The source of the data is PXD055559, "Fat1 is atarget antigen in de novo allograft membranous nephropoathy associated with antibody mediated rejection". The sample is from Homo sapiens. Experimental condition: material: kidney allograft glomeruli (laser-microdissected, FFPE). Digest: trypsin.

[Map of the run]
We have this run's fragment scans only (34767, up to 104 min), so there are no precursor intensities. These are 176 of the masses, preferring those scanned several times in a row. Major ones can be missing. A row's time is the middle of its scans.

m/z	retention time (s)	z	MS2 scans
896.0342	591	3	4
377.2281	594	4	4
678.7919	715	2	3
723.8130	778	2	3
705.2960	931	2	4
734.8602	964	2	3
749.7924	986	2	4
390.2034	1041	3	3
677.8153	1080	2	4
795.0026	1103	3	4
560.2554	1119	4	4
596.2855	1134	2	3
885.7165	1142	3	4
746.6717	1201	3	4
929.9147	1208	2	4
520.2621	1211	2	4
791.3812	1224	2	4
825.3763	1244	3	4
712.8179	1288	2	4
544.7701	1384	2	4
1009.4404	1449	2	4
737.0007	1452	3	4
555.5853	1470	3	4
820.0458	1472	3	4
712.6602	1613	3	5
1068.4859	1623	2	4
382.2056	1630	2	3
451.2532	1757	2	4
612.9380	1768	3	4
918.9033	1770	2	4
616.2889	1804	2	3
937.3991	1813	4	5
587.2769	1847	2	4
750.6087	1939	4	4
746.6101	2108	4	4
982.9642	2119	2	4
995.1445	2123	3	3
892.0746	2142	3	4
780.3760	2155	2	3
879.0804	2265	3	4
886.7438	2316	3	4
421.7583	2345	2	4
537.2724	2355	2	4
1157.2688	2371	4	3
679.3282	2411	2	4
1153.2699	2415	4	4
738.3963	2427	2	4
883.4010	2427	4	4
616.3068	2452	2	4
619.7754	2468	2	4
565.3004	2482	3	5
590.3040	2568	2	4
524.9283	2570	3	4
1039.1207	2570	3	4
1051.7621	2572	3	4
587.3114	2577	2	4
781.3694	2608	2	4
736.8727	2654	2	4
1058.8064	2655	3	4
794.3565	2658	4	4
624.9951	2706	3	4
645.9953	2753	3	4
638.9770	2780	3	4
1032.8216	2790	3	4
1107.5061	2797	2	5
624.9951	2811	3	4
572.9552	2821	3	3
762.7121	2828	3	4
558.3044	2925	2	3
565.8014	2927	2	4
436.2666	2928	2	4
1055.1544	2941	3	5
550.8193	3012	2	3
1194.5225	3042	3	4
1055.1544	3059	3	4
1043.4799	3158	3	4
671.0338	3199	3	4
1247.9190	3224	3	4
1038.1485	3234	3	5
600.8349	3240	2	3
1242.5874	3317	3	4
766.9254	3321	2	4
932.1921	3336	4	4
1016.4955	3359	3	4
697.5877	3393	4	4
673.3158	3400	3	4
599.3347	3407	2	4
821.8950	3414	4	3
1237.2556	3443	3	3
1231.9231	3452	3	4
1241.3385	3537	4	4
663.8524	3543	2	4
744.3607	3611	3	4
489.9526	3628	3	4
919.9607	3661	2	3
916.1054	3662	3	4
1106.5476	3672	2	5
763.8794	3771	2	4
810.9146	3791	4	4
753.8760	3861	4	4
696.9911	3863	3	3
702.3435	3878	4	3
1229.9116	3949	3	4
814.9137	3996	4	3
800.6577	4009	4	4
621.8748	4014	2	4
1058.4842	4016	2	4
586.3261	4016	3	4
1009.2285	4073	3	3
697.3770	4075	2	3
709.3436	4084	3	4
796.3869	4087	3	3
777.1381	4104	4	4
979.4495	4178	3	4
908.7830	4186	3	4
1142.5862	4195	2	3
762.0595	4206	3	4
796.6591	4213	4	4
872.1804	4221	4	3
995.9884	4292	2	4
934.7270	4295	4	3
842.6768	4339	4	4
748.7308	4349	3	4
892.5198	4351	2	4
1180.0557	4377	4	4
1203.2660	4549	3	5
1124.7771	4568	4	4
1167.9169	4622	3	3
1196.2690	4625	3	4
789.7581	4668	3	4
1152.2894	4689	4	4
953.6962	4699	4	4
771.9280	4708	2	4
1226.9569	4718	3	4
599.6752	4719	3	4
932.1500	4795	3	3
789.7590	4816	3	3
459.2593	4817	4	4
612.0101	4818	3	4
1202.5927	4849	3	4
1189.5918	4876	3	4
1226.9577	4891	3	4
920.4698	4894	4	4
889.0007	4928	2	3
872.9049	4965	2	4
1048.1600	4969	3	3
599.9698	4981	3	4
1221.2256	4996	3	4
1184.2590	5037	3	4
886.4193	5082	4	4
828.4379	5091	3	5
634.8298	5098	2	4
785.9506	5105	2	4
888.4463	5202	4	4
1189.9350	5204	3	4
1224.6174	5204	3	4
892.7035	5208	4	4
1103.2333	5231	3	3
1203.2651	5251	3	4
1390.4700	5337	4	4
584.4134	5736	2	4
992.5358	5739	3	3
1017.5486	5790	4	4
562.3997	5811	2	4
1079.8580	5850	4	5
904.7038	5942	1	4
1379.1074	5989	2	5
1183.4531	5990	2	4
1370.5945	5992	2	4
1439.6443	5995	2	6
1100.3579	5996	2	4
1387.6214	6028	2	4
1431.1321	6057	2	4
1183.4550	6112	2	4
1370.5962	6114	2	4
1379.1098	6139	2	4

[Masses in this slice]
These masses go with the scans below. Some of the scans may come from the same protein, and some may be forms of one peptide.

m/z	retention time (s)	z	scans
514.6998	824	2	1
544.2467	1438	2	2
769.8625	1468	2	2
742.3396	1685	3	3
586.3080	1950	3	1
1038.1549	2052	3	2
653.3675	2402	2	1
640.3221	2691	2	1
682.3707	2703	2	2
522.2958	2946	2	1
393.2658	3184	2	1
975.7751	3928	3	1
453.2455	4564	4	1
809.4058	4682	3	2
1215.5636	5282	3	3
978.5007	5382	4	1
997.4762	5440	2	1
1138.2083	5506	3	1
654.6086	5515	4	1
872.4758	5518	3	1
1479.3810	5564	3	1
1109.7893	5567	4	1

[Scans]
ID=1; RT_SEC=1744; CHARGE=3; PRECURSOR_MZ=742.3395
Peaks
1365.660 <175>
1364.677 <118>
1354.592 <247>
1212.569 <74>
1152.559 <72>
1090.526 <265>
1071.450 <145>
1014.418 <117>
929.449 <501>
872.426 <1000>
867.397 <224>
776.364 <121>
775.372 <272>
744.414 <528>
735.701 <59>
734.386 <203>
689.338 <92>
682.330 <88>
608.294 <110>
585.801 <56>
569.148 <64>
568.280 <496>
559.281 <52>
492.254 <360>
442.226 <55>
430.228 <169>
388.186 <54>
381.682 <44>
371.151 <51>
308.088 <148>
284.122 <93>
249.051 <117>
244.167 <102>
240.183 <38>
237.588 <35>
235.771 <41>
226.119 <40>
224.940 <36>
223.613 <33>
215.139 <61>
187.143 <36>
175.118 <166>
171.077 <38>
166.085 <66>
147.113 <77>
Hits:
1) RGP[+15.9949]P[+15.9949]GAP[+15.9949]GEM[+15.9949]GPQGPPGEP[+15.9949]GFR - very low
Source protein: Collagen alpha-2(IV) chain (COL4A2, P08572), if the peptide is right
Fragment annotation: 872.43 y8 | 929.45 y9 | 568.28 b6 | 492.25 y4 | 775.37 y7 | 867.40 b9 | 175.12 y1 | 1071.45 b11 | 1014.42 b10 | 284.12 internal GP[+15.9949]P[+15.9949] | 388.19 y7++ | 226.12 internal PQ | 171.08 internal GP[+15.9949]

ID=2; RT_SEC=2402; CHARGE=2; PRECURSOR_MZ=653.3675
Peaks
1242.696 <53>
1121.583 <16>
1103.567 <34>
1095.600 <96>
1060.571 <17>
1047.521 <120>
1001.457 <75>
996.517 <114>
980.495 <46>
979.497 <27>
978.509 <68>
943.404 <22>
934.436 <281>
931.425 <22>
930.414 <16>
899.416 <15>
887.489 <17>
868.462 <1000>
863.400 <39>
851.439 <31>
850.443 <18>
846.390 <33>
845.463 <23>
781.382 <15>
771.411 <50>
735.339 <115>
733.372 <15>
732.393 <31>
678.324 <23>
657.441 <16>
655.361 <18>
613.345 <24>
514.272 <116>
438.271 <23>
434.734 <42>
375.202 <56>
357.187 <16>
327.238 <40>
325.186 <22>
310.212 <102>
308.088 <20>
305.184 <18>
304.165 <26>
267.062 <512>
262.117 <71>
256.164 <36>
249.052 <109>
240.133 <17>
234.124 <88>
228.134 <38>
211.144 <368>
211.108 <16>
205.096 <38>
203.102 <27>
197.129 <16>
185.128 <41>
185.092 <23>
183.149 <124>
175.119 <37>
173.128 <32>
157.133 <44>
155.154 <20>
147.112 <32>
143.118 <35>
Hits:
1) [+26.0157]-IAVQPGTVGPQGR - high
Source protein: Collagen alpha-2(IV) chain (COL4A2, P08572)
Fragment annotation: 868.46 y9 | 211.14 b2 | 183.15 a2 | 514.27 y5 | 996.52 y10 | 310.21 b3 | 1095.60 y11 | 978.51 y10-H2O | 771.41 y8 | 434.73 y9++ | 228.13 internal VQ | 175.12 y1 | 851.44 y9-NH3 | 979.50 y10-NH3 | 613.35 y6 | 438.27 b4 | 325.19 internal VQP | 850.44 y9-H2O

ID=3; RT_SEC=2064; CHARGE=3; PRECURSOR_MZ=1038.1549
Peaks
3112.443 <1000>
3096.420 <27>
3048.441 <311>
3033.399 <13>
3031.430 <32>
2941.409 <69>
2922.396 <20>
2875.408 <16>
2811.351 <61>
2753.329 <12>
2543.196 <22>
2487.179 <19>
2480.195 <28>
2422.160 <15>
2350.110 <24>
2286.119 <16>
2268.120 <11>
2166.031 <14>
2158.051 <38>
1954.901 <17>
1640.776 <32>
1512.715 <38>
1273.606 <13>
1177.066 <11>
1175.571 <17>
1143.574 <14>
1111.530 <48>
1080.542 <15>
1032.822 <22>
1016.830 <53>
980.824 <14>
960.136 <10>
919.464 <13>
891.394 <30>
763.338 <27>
Hits: unknown

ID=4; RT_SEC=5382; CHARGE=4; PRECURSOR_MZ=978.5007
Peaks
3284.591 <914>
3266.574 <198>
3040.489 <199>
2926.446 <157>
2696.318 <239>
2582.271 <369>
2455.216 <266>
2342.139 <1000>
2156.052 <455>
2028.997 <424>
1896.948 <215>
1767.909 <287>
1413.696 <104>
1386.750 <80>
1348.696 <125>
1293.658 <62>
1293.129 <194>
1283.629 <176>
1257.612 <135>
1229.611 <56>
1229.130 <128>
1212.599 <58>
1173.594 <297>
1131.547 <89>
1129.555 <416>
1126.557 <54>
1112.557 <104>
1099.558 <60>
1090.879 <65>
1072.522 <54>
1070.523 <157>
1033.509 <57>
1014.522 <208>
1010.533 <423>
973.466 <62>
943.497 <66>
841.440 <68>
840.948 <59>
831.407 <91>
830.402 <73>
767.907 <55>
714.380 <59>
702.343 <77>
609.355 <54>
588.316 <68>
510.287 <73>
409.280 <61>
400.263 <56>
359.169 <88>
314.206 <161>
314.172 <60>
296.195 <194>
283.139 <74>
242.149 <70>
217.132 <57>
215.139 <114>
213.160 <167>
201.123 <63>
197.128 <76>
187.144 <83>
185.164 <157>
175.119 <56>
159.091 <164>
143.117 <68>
Hits:
1) IVTIAEPFNTELQLWQMESFFAK[+14.0157]YPQAGAGEKPR - high
Source protein: Glutamyl aminopeptidase (ENPEP, Q07075)
Fragment annotation: 2342.14 y20 | 3284.59 y28 | 2156.05 y19 | 1010.53 y10 | 1173.59 y11 | 1767.91 y16 | 2455.22 y21 | 2696.32 y23 | 1896.95 y17 | 3040.49 y26 | 3266.57 y28-H2O | 296.20 b3-H2O | 1283.63 y22-NH3++ | 213.16 b2 | 159.09 immonium W | 314.21 b3 | 2926.45 y25 | 185.16 a2 | 1348.70 y23++ | 215.14 internal TI | 359.17 internal PFN | 187.14 internal TI-CO | 1386.75 y13 | 702.34 internal PFNTEL | 197.13 internal TI-H2O | 242.15 internal LQ | 201.12 internal VT | 409.28 b4-H2O | 314.17 internal IAE | 840.95 y15++ | 714.38 y7 | 400.26 y3 | 175.12 y1 | 609.36 b6-H2O

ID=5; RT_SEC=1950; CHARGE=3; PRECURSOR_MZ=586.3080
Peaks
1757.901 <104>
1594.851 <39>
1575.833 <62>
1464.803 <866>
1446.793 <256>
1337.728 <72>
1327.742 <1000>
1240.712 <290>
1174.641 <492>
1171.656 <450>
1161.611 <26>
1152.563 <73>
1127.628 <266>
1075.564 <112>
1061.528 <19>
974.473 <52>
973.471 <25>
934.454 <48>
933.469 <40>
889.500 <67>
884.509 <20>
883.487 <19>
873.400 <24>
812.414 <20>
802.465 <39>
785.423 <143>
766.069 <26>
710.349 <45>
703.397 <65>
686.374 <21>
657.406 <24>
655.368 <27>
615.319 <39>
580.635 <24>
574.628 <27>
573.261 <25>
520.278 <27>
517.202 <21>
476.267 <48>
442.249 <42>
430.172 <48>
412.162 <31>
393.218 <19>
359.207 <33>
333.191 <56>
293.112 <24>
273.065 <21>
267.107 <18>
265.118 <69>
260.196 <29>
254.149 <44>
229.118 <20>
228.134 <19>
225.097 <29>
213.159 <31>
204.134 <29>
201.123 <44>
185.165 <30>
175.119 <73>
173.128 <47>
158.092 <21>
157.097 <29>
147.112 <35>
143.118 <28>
Hits:
1) YEHSISVRPQQLSGR - high
Source protein: Inter-alpha-trypsin inhibitor heavy chain H5 (ITIH5, Q86UX2)
Fragment annotation: 1327.74 y12 | 1464.80 y13 | 1240.71 y11 | 1127.63 y10 | 1446.79 y13-H2O | 785.42 y7 | 175.12 y1 | 265.12 a2 | 1575.83 y14-H2O | 430.17 b3 | 173.13 internal SI-CO | 201.12 internal SI | 412.16 b3-H2O | 225.10 internal HS | 655.37 y12-H2O++ | 580.64 precursor-NH3+++ | 293.11 b2 | 158.09 y1-NH3 | 517.20 b4 | 393.22 y7++ | 267.11 internal EH

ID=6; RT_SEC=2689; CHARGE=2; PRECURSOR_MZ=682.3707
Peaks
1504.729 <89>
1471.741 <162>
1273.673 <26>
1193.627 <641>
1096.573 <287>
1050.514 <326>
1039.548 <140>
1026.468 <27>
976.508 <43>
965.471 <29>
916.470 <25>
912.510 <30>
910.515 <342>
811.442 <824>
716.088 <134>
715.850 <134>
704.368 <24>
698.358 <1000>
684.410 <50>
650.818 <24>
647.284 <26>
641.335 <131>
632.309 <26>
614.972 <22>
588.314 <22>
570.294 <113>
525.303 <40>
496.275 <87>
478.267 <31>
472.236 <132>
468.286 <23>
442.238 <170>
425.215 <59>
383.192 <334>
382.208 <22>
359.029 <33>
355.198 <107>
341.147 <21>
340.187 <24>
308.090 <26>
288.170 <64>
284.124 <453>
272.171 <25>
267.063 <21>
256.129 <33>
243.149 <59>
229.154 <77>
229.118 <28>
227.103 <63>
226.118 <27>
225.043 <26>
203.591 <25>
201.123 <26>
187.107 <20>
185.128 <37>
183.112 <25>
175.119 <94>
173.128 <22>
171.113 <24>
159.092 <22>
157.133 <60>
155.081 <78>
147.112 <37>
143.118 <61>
Hits:
1) GLPGEVLGAQP[+15.9949]GPR - moderate
Source protein: Collagen alpha-2(IV) chain (COL4A2, P08572), if the peptide is right
Fragment annotation: 698.36 y7 | 811.44 y8 | 1193.63 y12 | 284.12 internal PGE | 910.52 y9 | 383.19 internal PGEV | 1096.57 y11 | 442.24 y4 | 1039.55 y10 | 641.34 y6 | 570.29 y5 | 175.12 y1 | 496.28 internal PGEVL | 155.08 internal PG | 143.12 a2 | 425.22 y4-NH3 | 229.12 internal EV | 201.12 internal EV-CO | 272.17 y2 | 171.11 b2 | 588.31 y12-H2O++

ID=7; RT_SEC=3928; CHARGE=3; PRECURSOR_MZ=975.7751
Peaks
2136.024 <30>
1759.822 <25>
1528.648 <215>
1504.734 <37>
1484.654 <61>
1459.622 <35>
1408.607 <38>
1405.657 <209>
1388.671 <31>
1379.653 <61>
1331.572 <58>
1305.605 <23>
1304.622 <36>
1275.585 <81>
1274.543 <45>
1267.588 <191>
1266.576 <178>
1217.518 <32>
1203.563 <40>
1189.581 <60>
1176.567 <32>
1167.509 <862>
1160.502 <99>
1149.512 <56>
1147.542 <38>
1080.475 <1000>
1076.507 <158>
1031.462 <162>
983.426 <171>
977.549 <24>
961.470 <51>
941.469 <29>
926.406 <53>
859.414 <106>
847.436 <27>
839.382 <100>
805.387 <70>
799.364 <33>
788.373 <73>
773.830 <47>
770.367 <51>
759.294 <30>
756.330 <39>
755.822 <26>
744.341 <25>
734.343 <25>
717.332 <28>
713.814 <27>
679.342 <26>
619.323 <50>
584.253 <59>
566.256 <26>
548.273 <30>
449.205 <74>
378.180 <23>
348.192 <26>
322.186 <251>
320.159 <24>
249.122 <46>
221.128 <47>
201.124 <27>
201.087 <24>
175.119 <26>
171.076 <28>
Hits:
1) SFLMHTAAGDEGGGQSLVSPGSC[+57.0215]LEDFR - very high
Source protein: Collagen alpha-2(IV) chain (COL4A2, P08572)
Fragment annotation: 1080.48 y9 | 1167.51 y10 | 322.19 y2 | 1528.65 b16-H2O | 1267.59 y11 isotope | 1266.58 y11 | 983.43 y8 | 1031.46 b10 | 859.41 b8 | 839.38 y6 | 1160.50 b11 | 788.37 b7 | 1379.65 y12 | 584.25 y10++ | 1331.57 b14 | 1149.51 y10-H2O | 926.41 y7 | 770.37 b7-H2O | 773.83 b16++ | 1274.54 b13 | 1459.62 b15 | 1217.52 b12 | 717.33 b6 | 201.12 internal SL | 679.34 y5 | 348.19 b3 | 566.26 y4 | 175.12 y1

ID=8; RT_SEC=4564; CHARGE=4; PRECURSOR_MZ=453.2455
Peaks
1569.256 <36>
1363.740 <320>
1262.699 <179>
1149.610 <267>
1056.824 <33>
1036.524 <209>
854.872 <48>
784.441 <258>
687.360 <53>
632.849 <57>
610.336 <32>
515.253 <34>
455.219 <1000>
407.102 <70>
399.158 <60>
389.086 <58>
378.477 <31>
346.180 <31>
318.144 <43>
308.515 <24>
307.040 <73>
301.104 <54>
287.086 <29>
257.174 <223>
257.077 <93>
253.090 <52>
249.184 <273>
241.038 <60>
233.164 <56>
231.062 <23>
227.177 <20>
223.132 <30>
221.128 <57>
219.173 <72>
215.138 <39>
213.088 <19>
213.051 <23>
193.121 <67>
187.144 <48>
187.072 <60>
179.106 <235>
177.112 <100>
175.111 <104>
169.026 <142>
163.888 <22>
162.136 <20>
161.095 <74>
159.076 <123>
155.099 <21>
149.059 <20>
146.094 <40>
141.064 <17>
Hits:
1) DALFTILHDLRPQDR - very high
Source protein: Inter-alpha-trypsin inhibitor heavy chain H5 (ITIH5, Q86UX2)
Fragment annotation: 1363.74 y11 | 1149.61 y9 | 784.44 y6 | 1036.52 y8 | 1262.70 y10 | 159.08 a2 | 187.07 b2 | 515.25 y4 | 346.18 y8+++

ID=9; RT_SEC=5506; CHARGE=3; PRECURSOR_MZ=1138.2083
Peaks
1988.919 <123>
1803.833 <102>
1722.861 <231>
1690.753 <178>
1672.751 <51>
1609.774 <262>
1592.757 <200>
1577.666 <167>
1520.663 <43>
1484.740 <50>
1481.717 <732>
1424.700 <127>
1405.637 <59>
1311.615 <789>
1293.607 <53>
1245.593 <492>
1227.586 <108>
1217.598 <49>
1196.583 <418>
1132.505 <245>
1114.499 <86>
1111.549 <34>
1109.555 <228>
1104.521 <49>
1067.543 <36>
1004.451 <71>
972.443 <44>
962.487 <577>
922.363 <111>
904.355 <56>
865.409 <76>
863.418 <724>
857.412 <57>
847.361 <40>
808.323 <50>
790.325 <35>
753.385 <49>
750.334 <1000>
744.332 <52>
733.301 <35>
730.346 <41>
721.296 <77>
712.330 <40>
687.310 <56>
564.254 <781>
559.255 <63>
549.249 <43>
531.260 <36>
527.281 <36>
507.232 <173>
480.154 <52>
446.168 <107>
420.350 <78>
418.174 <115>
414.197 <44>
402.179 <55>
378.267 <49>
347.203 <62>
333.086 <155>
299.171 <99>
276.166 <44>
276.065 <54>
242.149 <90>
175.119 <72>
Hits:
1) AGIC[+57.0215]FGDSGGPLIC[+57.0215]DGIIQGIDSFVIWGC[+57.0215]ATR - very high
Source protein: Myeloblastin (PRTN3, P24158)
Fragment annotation: 750.33 y6 | 1311.62 y11 | 564.25 y5 | 1481.72 y13 | 863.42 y7 | 962.49 y8 | 1245.59 b13 | 1196.58 y10 | 1609.77 y14 | 1132.51 b12 | 1722.86 y15 | 1109.56 y9 | 1592.76 y14-NH3 | 1690.75 b17 | 507.23 y4 | 1577.67 b16 | 333.09 internal C[+57.0215]DG | 1424.70 y12 | 1988.92 b20 | 922.36 b10 | 1227.59 b13-H2O | 446.17 internal IC[+57.0215]DG | 1803.83 b18 | 299.17 internal IQG | 242.15 b3 | 1114.50 b12-H2O | 721.30 b7 | 175.12 y1 | 347.20 y3 | 904.36 b10-H2O | 402.18 b4 | 276.07 internal C[+57.0215]D | 1293.61 y11-H2O | 480.15 internal C[+57.0215]FGD | 1672.75 b17-H2O | 808.32 b8 | 1217.60 a13 | 276.17 y2 | 414.20 internal QGID | 549.25 b5 | 733.30 y6-NH3

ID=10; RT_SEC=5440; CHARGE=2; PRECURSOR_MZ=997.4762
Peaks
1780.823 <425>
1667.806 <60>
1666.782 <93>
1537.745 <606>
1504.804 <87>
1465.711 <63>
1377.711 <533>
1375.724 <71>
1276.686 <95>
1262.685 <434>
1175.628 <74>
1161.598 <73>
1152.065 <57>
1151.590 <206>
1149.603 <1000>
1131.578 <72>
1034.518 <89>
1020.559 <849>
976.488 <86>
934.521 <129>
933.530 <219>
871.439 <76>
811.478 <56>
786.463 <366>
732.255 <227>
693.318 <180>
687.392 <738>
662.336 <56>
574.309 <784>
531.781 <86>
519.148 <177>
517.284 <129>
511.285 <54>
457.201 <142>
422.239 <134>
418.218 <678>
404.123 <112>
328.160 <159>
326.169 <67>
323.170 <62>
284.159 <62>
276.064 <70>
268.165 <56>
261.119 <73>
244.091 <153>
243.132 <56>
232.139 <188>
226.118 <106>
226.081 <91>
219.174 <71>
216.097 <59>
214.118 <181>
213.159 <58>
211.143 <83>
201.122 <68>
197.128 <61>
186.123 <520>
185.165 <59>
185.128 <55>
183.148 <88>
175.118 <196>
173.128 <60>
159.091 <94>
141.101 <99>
Hits:
1) [+57.0215]-GVNEC[+57.0215]DIESFVLGVWGR - moderate
Source protein: Tubulointerstitial nephritis antigen-like (TINAGL1, Q9GZM7), if the peptide is right
Fragment annotation: 1149.60 y10 | 1020.56 y9 | 574.31 y5 | 687.39 y6 | 418.22 y3 | 1537.75 y13 | 1377.71 y12 | 186.12 a2 | 1262.69 y11 | 1780.82 y15 | 786.46 y7 | 732.26 b6 | 933.53 y8 | 175.12 y1 | 232.14 y2 | 214.12 b2 | 519.15 internal NEC[+57.0215]D | 328.16 b3 | 244.09 internal NE | 457.20 b4 | 517.28 y4 | 404.12 internal NEC[+57.0215] | 159.09 immonium W | 1666.78 y14 | 226.08 internal NE-H2O | 276.06 internal C[+57.0215]D | 216.10 internal NE-CO | 185.17 internal VL-CO | 213.16 internal VL | 243.13 internal IE

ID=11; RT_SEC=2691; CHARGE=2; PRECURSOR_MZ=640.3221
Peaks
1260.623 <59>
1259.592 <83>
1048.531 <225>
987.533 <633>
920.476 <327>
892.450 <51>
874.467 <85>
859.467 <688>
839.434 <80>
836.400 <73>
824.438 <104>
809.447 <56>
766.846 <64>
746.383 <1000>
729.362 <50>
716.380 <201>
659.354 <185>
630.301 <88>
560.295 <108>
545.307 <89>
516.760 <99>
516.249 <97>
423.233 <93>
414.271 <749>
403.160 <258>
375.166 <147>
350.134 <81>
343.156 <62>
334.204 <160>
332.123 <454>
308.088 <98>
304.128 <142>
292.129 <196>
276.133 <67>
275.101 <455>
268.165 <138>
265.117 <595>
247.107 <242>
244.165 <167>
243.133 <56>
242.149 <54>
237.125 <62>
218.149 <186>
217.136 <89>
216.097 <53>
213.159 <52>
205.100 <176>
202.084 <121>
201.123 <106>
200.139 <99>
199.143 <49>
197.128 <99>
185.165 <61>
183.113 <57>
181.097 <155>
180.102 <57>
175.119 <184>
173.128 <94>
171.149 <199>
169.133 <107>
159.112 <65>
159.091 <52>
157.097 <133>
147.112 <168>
Hits:
1) EYGALSNMPVAK - very high
Source protein: Glutamyl aminopeptidase (ENPEP, Q07075)
Fragment annotation: 746.38 y7 | 414.27 y4 | 859.47 y8 | 987.53 y10 | 265.12 a2 | 275.10 b2-H2O | 332.12 b3-H2O | 403.16 b4-H2O | 292.13 internal YGA | 218.15 y2 | 659.35 y6 | 147.11 y1 | 268.17 internal PVA | 169.13 internal PV-CO | 201.12 y2-NH3 | 197.13 internal PV | 200.14 y2-H2O | 516.25 b5-H2O | 545.31 y5 | 350.13 b3 | 242.15 internal GAL | 729.36 y7-NH3

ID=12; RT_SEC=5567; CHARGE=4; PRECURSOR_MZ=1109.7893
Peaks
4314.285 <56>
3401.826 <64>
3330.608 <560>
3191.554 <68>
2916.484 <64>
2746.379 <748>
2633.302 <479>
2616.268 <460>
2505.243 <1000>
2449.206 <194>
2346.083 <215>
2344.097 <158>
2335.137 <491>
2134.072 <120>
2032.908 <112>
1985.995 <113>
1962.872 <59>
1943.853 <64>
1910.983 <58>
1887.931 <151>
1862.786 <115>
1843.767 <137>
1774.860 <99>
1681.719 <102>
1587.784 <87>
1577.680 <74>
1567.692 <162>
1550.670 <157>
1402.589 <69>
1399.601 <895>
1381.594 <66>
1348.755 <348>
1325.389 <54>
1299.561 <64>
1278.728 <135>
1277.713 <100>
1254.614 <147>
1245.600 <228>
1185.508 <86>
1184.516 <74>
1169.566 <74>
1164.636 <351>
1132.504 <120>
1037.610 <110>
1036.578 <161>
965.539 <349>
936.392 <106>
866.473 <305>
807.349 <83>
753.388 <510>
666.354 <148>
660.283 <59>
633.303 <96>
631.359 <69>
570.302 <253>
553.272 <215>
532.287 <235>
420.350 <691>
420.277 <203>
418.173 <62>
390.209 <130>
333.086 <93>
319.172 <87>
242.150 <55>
Against scan 9, the neutral mass is about 1023.53 Da heavier. The peaks in common include that scan's b3, b12, b13 and b16. Shifted by that mass: that scan's y5 to 1587.78 (y13 here), y8 to 1986.00 (y16 here), y11 to 2335.14 (y19 here), y13 to 2505.24 (y21 here), y14 to 2633.30 (y22 here).
Hits:
1) AGIC[+57.0215]FGDSGGPLIC[+57.0215]DGIIQGIDSFVIWGC[+57.0215]ATRLFPDFFTR - high
Source protein: Myeloblastin (PRTN3, P24158)
Fragment annotation: 2505.24 y21 | 2746.38 y23 | 2335.14 y19 | 2633.30 y22 | 2616.27 y22-NH3 | 570.30 y4 | 1245.60 b13 | 553.27 y4-NH3 | 1132.50 b12 | 1986.00 y16 | 333.09 internal C[+57.0215]DG | 1587.78 y13 | 1577.68 b16 | 3191.55 y27 | 2916.48 y25 | 242.15 b3

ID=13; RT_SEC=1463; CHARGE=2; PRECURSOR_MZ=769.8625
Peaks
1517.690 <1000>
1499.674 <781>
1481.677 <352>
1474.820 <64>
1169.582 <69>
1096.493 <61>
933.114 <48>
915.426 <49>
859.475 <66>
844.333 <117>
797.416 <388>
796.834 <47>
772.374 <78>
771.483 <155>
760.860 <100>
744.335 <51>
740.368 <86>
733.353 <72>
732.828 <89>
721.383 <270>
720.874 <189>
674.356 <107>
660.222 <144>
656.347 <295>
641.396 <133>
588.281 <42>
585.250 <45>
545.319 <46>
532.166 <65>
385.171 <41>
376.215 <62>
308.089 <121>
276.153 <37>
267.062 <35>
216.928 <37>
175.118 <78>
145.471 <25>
Hits: no peptide assigned

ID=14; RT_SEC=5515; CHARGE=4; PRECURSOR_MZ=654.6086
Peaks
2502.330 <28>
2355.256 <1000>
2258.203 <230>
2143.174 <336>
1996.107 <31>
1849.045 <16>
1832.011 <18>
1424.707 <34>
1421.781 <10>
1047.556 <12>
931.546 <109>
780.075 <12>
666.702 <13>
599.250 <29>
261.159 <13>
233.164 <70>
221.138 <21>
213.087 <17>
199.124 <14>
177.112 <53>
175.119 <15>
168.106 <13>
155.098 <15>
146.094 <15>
Hits:
1) LFPDFFTRVALYVDWIRSTLR - high
Source protein: Myeloblastin (PRTN3, P24158)
Fragment annotation: 2355.26 y19 | 2143.17 y17 | 2258.20 y18 | 931.55 y7 | 233.16 a2 | 1996.11 y16 | 2502.33 y20 | 1832.01 y15-NH3 | 213.09 internal PD | 1849.05 y15 | 175.12 y1 | 261.16 b2 | 1421.78 y11

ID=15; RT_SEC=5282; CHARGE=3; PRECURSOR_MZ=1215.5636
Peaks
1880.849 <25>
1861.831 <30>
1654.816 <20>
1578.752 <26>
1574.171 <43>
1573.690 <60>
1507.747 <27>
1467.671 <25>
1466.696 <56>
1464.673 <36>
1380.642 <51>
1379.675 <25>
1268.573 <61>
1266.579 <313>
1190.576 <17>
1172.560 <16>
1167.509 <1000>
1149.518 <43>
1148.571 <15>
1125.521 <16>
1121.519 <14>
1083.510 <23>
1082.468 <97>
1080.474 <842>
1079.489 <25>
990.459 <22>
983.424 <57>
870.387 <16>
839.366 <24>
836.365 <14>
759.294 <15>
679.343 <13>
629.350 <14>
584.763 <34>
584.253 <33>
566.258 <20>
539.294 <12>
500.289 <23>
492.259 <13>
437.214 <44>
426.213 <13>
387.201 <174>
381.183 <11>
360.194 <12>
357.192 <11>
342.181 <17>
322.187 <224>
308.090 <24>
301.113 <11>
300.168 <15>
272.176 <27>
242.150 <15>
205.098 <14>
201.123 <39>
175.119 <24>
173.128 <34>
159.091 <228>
Relative to scan 7, this peptide measures about 719.37 Da heavier. Shared peaks include that scan's y5, y6, y8, y9, y10, y10++, y11 and y12. Shifted by that mass: that scan's b7 to 1507.75 (b13 here), b8 to 1578.75 (b14 here).
Hits:
1) SLWIGYSFLMHTAAGDEGGGQSLVSPGSC[+57.0215]LEDFR - very high
Source protein: Collagen alpha-2(IV) chain (COL4A2, P08572)
Fragment annotation: 1167.51 y10 | 1080.47 y9 | 1266.58 y11 | 159.09 immonium W | 322.19 y2 | 387.20 b3 | 983.42 y8 | 1466.70 y13 | 437.21 y3 | 201.12 b2 | 173.13 a2 | 584.25 y10++ | 1861.83 b17-H2O | 1507.75 b13 | 1578.75 b14 | 1379.68 y12 | 839.37 y6 | 175.12 y1 | 500.29 b4 | 566.26 y4 | 679.34 y5 | 539.29 b5-H2O | 357.19 internal WIG | 301.11 internal EGGG

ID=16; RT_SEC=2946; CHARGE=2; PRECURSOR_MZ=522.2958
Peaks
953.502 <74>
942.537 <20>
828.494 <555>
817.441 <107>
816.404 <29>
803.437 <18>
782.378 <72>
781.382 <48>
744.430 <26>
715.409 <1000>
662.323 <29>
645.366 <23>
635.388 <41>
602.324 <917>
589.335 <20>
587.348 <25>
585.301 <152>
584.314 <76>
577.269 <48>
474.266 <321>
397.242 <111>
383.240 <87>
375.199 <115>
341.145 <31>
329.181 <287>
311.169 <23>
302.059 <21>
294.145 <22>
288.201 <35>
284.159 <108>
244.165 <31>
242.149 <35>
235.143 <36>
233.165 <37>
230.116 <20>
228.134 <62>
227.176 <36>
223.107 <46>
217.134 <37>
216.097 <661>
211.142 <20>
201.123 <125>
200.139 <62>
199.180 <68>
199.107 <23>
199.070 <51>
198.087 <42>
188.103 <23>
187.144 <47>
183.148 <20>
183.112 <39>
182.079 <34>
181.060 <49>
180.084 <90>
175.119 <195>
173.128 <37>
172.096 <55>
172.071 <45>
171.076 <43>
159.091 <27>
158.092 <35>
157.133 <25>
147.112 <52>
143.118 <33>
Hits:
1) GASLQIEGLR - very high
Source protein: Protein turtle homolog A (IGSF9, Q9P2J2)
Fragment annotation: 715.41 y6 | 216.10 b3 | 828.49 y7 | 474.27 y4 | 329.18 b4 | 175.12 y1 | 201.12 internal SL | 198.09 b3-H2O | 183.11 internal SL-H2O | 173.13 internal SL-CO | 158.09 y1-NH3 | 288.20 y2 | 242.15 internal LQ | 587.35 y5 | 188.10 a3 | 311.17 b4-H2O

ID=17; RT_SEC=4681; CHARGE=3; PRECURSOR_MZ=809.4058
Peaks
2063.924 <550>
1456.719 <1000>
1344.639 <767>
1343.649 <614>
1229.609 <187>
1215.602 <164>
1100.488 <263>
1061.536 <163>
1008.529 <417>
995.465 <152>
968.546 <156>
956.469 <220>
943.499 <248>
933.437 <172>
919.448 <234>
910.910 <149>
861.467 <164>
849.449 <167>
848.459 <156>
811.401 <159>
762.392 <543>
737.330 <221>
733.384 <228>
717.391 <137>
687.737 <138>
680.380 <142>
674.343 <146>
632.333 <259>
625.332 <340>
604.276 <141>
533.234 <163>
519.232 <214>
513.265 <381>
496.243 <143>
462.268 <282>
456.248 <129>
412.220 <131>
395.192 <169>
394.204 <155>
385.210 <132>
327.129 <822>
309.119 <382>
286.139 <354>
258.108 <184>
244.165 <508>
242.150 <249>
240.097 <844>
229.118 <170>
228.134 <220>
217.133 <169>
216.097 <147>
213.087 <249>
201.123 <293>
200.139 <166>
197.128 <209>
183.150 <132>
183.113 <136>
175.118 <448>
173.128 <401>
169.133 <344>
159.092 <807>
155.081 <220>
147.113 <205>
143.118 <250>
Hits:
1) EQSIGDIQVLN[+0.9840]GYFVHYFAPK - moderate
Source protein: Inter-alpha-trypsin inhibitor heavy chain H5 (ITIH5, Q86UX2), if the peptide is right
Fragment annotation: 1456.72 y12 | 240.10 b2-H2O | 327.13 b3-H2O | 1343.65 y11 | 762.39 y6 | 244.17 y2 | 1008.53 y8 | 286.14 internal IGD | 625.33 y5 | 462.27 y4 | 519.23 internal HYFA | 147.11 y1 | 258.11 b2 | 861.47 y7 | 385.21 internal VLN[+0.9840]G

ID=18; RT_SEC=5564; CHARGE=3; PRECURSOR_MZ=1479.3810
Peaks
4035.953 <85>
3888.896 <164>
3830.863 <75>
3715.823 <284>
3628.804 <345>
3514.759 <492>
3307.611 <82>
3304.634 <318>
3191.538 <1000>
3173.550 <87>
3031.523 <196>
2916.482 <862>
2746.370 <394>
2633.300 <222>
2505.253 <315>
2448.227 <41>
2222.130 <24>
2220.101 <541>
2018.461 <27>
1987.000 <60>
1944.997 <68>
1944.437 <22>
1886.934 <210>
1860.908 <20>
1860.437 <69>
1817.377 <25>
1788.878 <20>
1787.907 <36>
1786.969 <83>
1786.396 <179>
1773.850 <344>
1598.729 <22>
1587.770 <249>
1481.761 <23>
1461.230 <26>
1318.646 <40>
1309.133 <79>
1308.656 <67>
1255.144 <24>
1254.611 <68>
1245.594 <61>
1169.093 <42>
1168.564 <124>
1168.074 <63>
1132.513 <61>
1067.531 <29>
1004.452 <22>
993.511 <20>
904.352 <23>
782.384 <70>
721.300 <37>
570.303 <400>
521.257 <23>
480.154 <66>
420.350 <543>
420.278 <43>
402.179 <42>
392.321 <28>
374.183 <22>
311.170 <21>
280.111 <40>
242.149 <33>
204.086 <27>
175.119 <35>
The same neutral mass as scan 12, in a different charge state and at about the same time. Recurring here: scan 12's b13, y4, y13, y21, y22, y23, y25 and y27.
Hits:
1) AGIC[+57.0215]FGDSGGPLIC[+57.0215]DGIIQGIDSFVIWGC[+57.0215]ATRLFPDFFTR - very high
Source protein: Myeloblastin (PRTN3, P24158)
Fragment annotation: 3191.54 y27 | 2916.48 y25 | 2220.10 y18 | 3514.76 y30 | 570.30 y4 | 2746.37 y23 | 3628.80 y32 | 1773.85 y14 | 3304.63 y28 | 2505.25 y21 | 3715.82 y33 | 1587.77 y13 | 2633.30 y22 | 1886.93 y15 | 3031.52 y26 | 1786.40 y31++ | 3173.55 y27-H2O | 3830.86 y34 | 782.38 y6 | 480.15 internal C[+57.0215]FGD | 1168.07 y19++ | 1132.51 b12 | 1245.59 b13 | 402.18 b4 | 2448.23 y20 | 721.30 b7 | 175.12 y1 | 242.15 b3 | 904.35 b10-H2O | 1944.44 y35++ | 374.18 a4 | 993.51 y16++

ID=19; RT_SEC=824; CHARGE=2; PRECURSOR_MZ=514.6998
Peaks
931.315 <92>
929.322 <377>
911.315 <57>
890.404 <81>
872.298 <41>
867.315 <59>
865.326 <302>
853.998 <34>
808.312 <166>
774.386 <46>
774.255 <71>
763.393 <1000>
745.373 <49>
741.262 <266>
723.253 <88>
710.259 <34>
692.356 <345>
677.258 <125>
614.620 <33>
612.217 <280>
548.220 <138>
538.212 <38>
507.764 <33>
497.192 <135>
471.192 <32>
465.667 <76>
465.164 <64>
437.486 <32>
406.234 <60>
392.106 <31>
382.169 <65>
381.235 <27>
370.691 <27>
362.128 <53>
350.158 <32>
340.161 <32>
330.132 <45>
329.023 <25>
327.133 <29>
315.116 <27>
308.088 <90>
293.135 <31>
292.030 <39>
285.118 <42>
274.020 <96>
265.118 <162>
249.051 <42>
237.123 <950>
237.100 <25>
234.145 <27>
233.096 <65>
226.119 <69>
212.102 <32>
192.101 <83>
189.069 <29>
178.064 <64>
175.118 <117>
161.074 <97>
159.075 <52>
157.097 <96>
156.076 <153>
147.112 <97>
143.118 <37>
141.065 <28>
Hits:
1) VGMEDM[+15.9949]GHH - very high
Source protein: Tubulointerstitial nephritis antigen-like (TINAGL1, Q9GZM7)
Fragment annotation: 929.32 y8 | 865.33 y8-CH4SO | 612.22 y5 | 741.26 y6 | 156.08 y1 | 548.22 y5-CH4SO | 497.19 y4 | 677.26 y6-CH4SO | 157.10 b2 | 723.25 y6-H2O | 465.16 y8++ | 911.32 y8-H2O | 362.13 y6-H2O++ | 872.30 y7 | 350.16 y3 | 293.14 y2

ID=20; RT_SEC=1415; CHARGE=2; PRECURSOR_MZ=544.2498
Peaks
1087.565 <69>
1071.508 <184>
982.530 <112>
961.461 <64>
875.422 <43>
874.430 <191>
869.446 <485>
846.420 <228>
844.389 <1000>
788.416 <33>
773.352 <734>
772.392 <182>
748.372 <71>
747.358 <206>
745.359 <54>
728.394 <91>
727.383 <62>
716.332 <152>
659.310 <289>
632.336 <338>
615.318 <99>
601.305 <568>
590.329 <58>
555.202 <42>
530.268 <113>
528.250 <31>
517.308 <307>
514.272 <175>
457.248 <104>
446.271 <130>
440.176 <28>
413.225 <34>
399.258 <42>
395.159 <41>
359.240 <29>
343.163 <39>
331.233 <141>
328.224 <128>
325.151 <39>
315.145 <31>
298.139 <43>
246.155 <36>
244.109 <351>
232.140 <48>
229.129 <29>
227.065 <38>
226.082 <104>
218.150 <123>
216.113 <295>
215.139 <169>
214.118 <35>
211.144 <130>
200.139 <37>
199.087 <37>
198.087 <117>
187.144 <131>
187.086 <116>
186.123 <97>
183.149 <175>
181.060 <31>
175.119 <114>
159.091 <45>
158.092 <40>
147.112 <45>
Hits:
1) GWAGDSGPQGR - very high
Source protein: Collagen alpha-2(IV) chain (COL4A2, P08572)
Fragment annotation: 844.39 y9 | 773.35 y8 | 601.31 y6 | 244.11 b2 | 216.11 a2 | 514.27 y5 | 716.33 y7 | 175.12 y1 | 457.25 y4 | 232.14 y2 | 159.09 immonium W | 158.09 y1-NH3 | 315.15 b3

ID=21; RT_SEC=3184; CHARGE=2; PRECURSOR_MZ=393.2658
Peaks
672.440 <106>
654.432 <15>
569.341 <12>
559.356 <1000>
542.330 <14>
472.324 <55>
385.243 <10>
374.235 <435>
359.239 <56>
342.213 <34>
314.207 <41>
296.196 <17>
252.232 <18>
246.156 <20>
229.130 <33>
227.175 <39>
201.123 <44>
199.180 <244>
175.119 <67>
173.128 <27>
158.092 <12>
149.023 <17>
Hits:
1) LISLLAR - very high
Source protein: Nischarin (NISCH, Q9Y2I1)
Fragment annotation: 559.36 y5 | 199.18 a2 | 672.44 y6 | 175.12 y1 | 359.24 y3 | 472.32 y4 | 201.12 internal IS | 314.21 b3 | 227.18 b2 | 342.21 y3-NH3 | 229.13 y2-NH3 | 173.13 internal IS-CO | 246.16 y2 | 296.20 b3-H2O | 654.43 y6-H2O | 542.33 y5-NH3 | 158.09 y1-NH3 | 385.24 internal SLLA

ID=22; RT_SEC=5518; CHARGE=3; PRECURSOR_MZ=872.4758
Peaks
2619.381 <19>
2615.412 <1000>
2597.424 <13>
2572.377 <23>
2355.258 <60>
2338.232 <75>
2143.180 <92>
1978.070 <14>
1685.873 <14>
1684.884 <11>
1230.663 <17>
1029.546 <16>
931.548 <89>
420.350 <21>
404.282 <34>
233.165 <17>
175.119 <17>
The same neutral mass as scan 14, in a different charge state and at about the same time. Shared peaks include scan 14's y1, y7, y17 and y19.
Hits:
1) LFPDFFTRVALYVDWIRSTLR - low
Source protein: Myeloblastin (PRTN3, P24158), if the peptide is right
Fragment annotation: 2615.41 precursor | 2143.18 y17 | 931.55 y7 | 2338.23 y19-NH3 | 2355.26 y19 | 233.17 a2 | 175.12 y1 | 1029.55 y8-NH3 | 1685.87 b14 isotope | 1684.88 b14

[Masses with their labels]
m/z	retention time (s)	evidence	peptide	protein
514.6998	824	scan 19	VGMEDM[+15.9949]GHH	TINAGL1
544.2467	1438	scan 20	GWAGDSGPQGR	COL4A2
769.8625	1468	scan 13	unassigned	-
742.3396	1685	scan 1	RGP[+15.9949]P[+15.9949]GAP[+15.9949]GEM[+15.9949]GPQGPPGEP[+15.9949]GFR (only a guess)	COL4A2, if the peptide is right
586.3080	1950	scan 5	YEHSISVRPQQLSGR	ITIH5
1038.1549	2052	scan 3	unassigned	-
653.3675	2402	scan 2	[+26.0157]-IAVQPGTVGPQGR	COL4A2
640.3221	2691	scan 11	EYGALSNMPVAK	ENPEP
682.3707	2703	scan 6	GLPGEVLGAQP[+15.9949]GPR (uncertain)	COL4A2, if the peptide is right
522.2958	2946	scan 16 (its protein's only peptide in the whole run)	GASLQIEGLR	IGSF9 (rests on one peptide)
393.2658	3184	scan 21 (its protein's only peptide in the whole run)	LISLLAR	NISCH (rests on one peptide)
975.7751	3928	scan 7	SFLMHTAAGDEGGGQSLVSPGSC[+57.0215]LEDFR	COL4A2
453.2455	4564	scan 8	DALFTILHDLRPQDR	ITIH5
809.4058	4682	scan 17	EQSIGDIQVLN[+0.9840]GYFVHYFAPK (uncertain)	ITIH5, if the peptide is right
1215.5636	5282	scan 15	SLWIGYSFLMHTAAGDEGGGQSLVSPGSC[+57.0215]LEDFR	COL4A2
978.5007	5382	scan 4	IVTIAEPFNTELQLWQMESFFAK[+14.0157]YPQAGAGEKPR	ENPEP
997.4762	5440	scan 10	[+57.0215]-GVNEC[+57.0215]DIESFVLGVWGR (uncertain)	TINAGL1, if the peptide is right
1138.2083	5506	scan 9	AGIC[+57.0215]FGDSGGPLIC[+57.0215]DGIIQGIDSFVIWGC[+57.0215]ATR	PRTN3
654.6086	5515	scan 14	LFPDFFTRVALYVDWIRSTLR	PRTN3
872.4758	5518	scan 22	LFPDFFTRVALYVDWIRSTLR (uncertain)	PRTN3, if the peptide is right
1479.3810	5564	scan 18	AGIC[+57.0215]FGDSGGPLIC[+57.0215]DGIIQGIDSFVIWGC[+57.0215]ATRLFPDFFTR	PRTN3
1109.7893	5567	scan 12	AGIC[+57.0215]FGDSGGPLIC[+57.0215]DGIIQGIDSFVIWGC[+57.0215]ATRLFPDFFTR	PRTN3

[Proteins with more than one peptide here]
- Scans 2, 7, 15 and 20: 4 peptides of Collagen alpha-2(IV) chain (COL4A2, P08572). These scans cover residues 1326-1336, 1397-1409 and 1618-1651 of its 1712 residues. Scans 1 and 6 may belong here too.
- Scans 4 and 11: 2 peptides of Glutamyl aminopeptidase (ENPEP, Q07075). These scans cover residues 252-263 and 892-925 of its 957 residues.
- Scans 5 and 8: 2 peptides of Inter-alpha-trypsin inhibitor heavy chain H5 (ITIH5, Q86UX2). These scans cover residues 170-184 and 316-330 of its 942 residues. Scan 17 may belong here too.
- Scans 9, 12, 14 and 18: 3 peptides of Myeloblastin (PRTN3, P24158). These scans cover residues 196-248 of its 256 residues. Scan 22 may belong here too.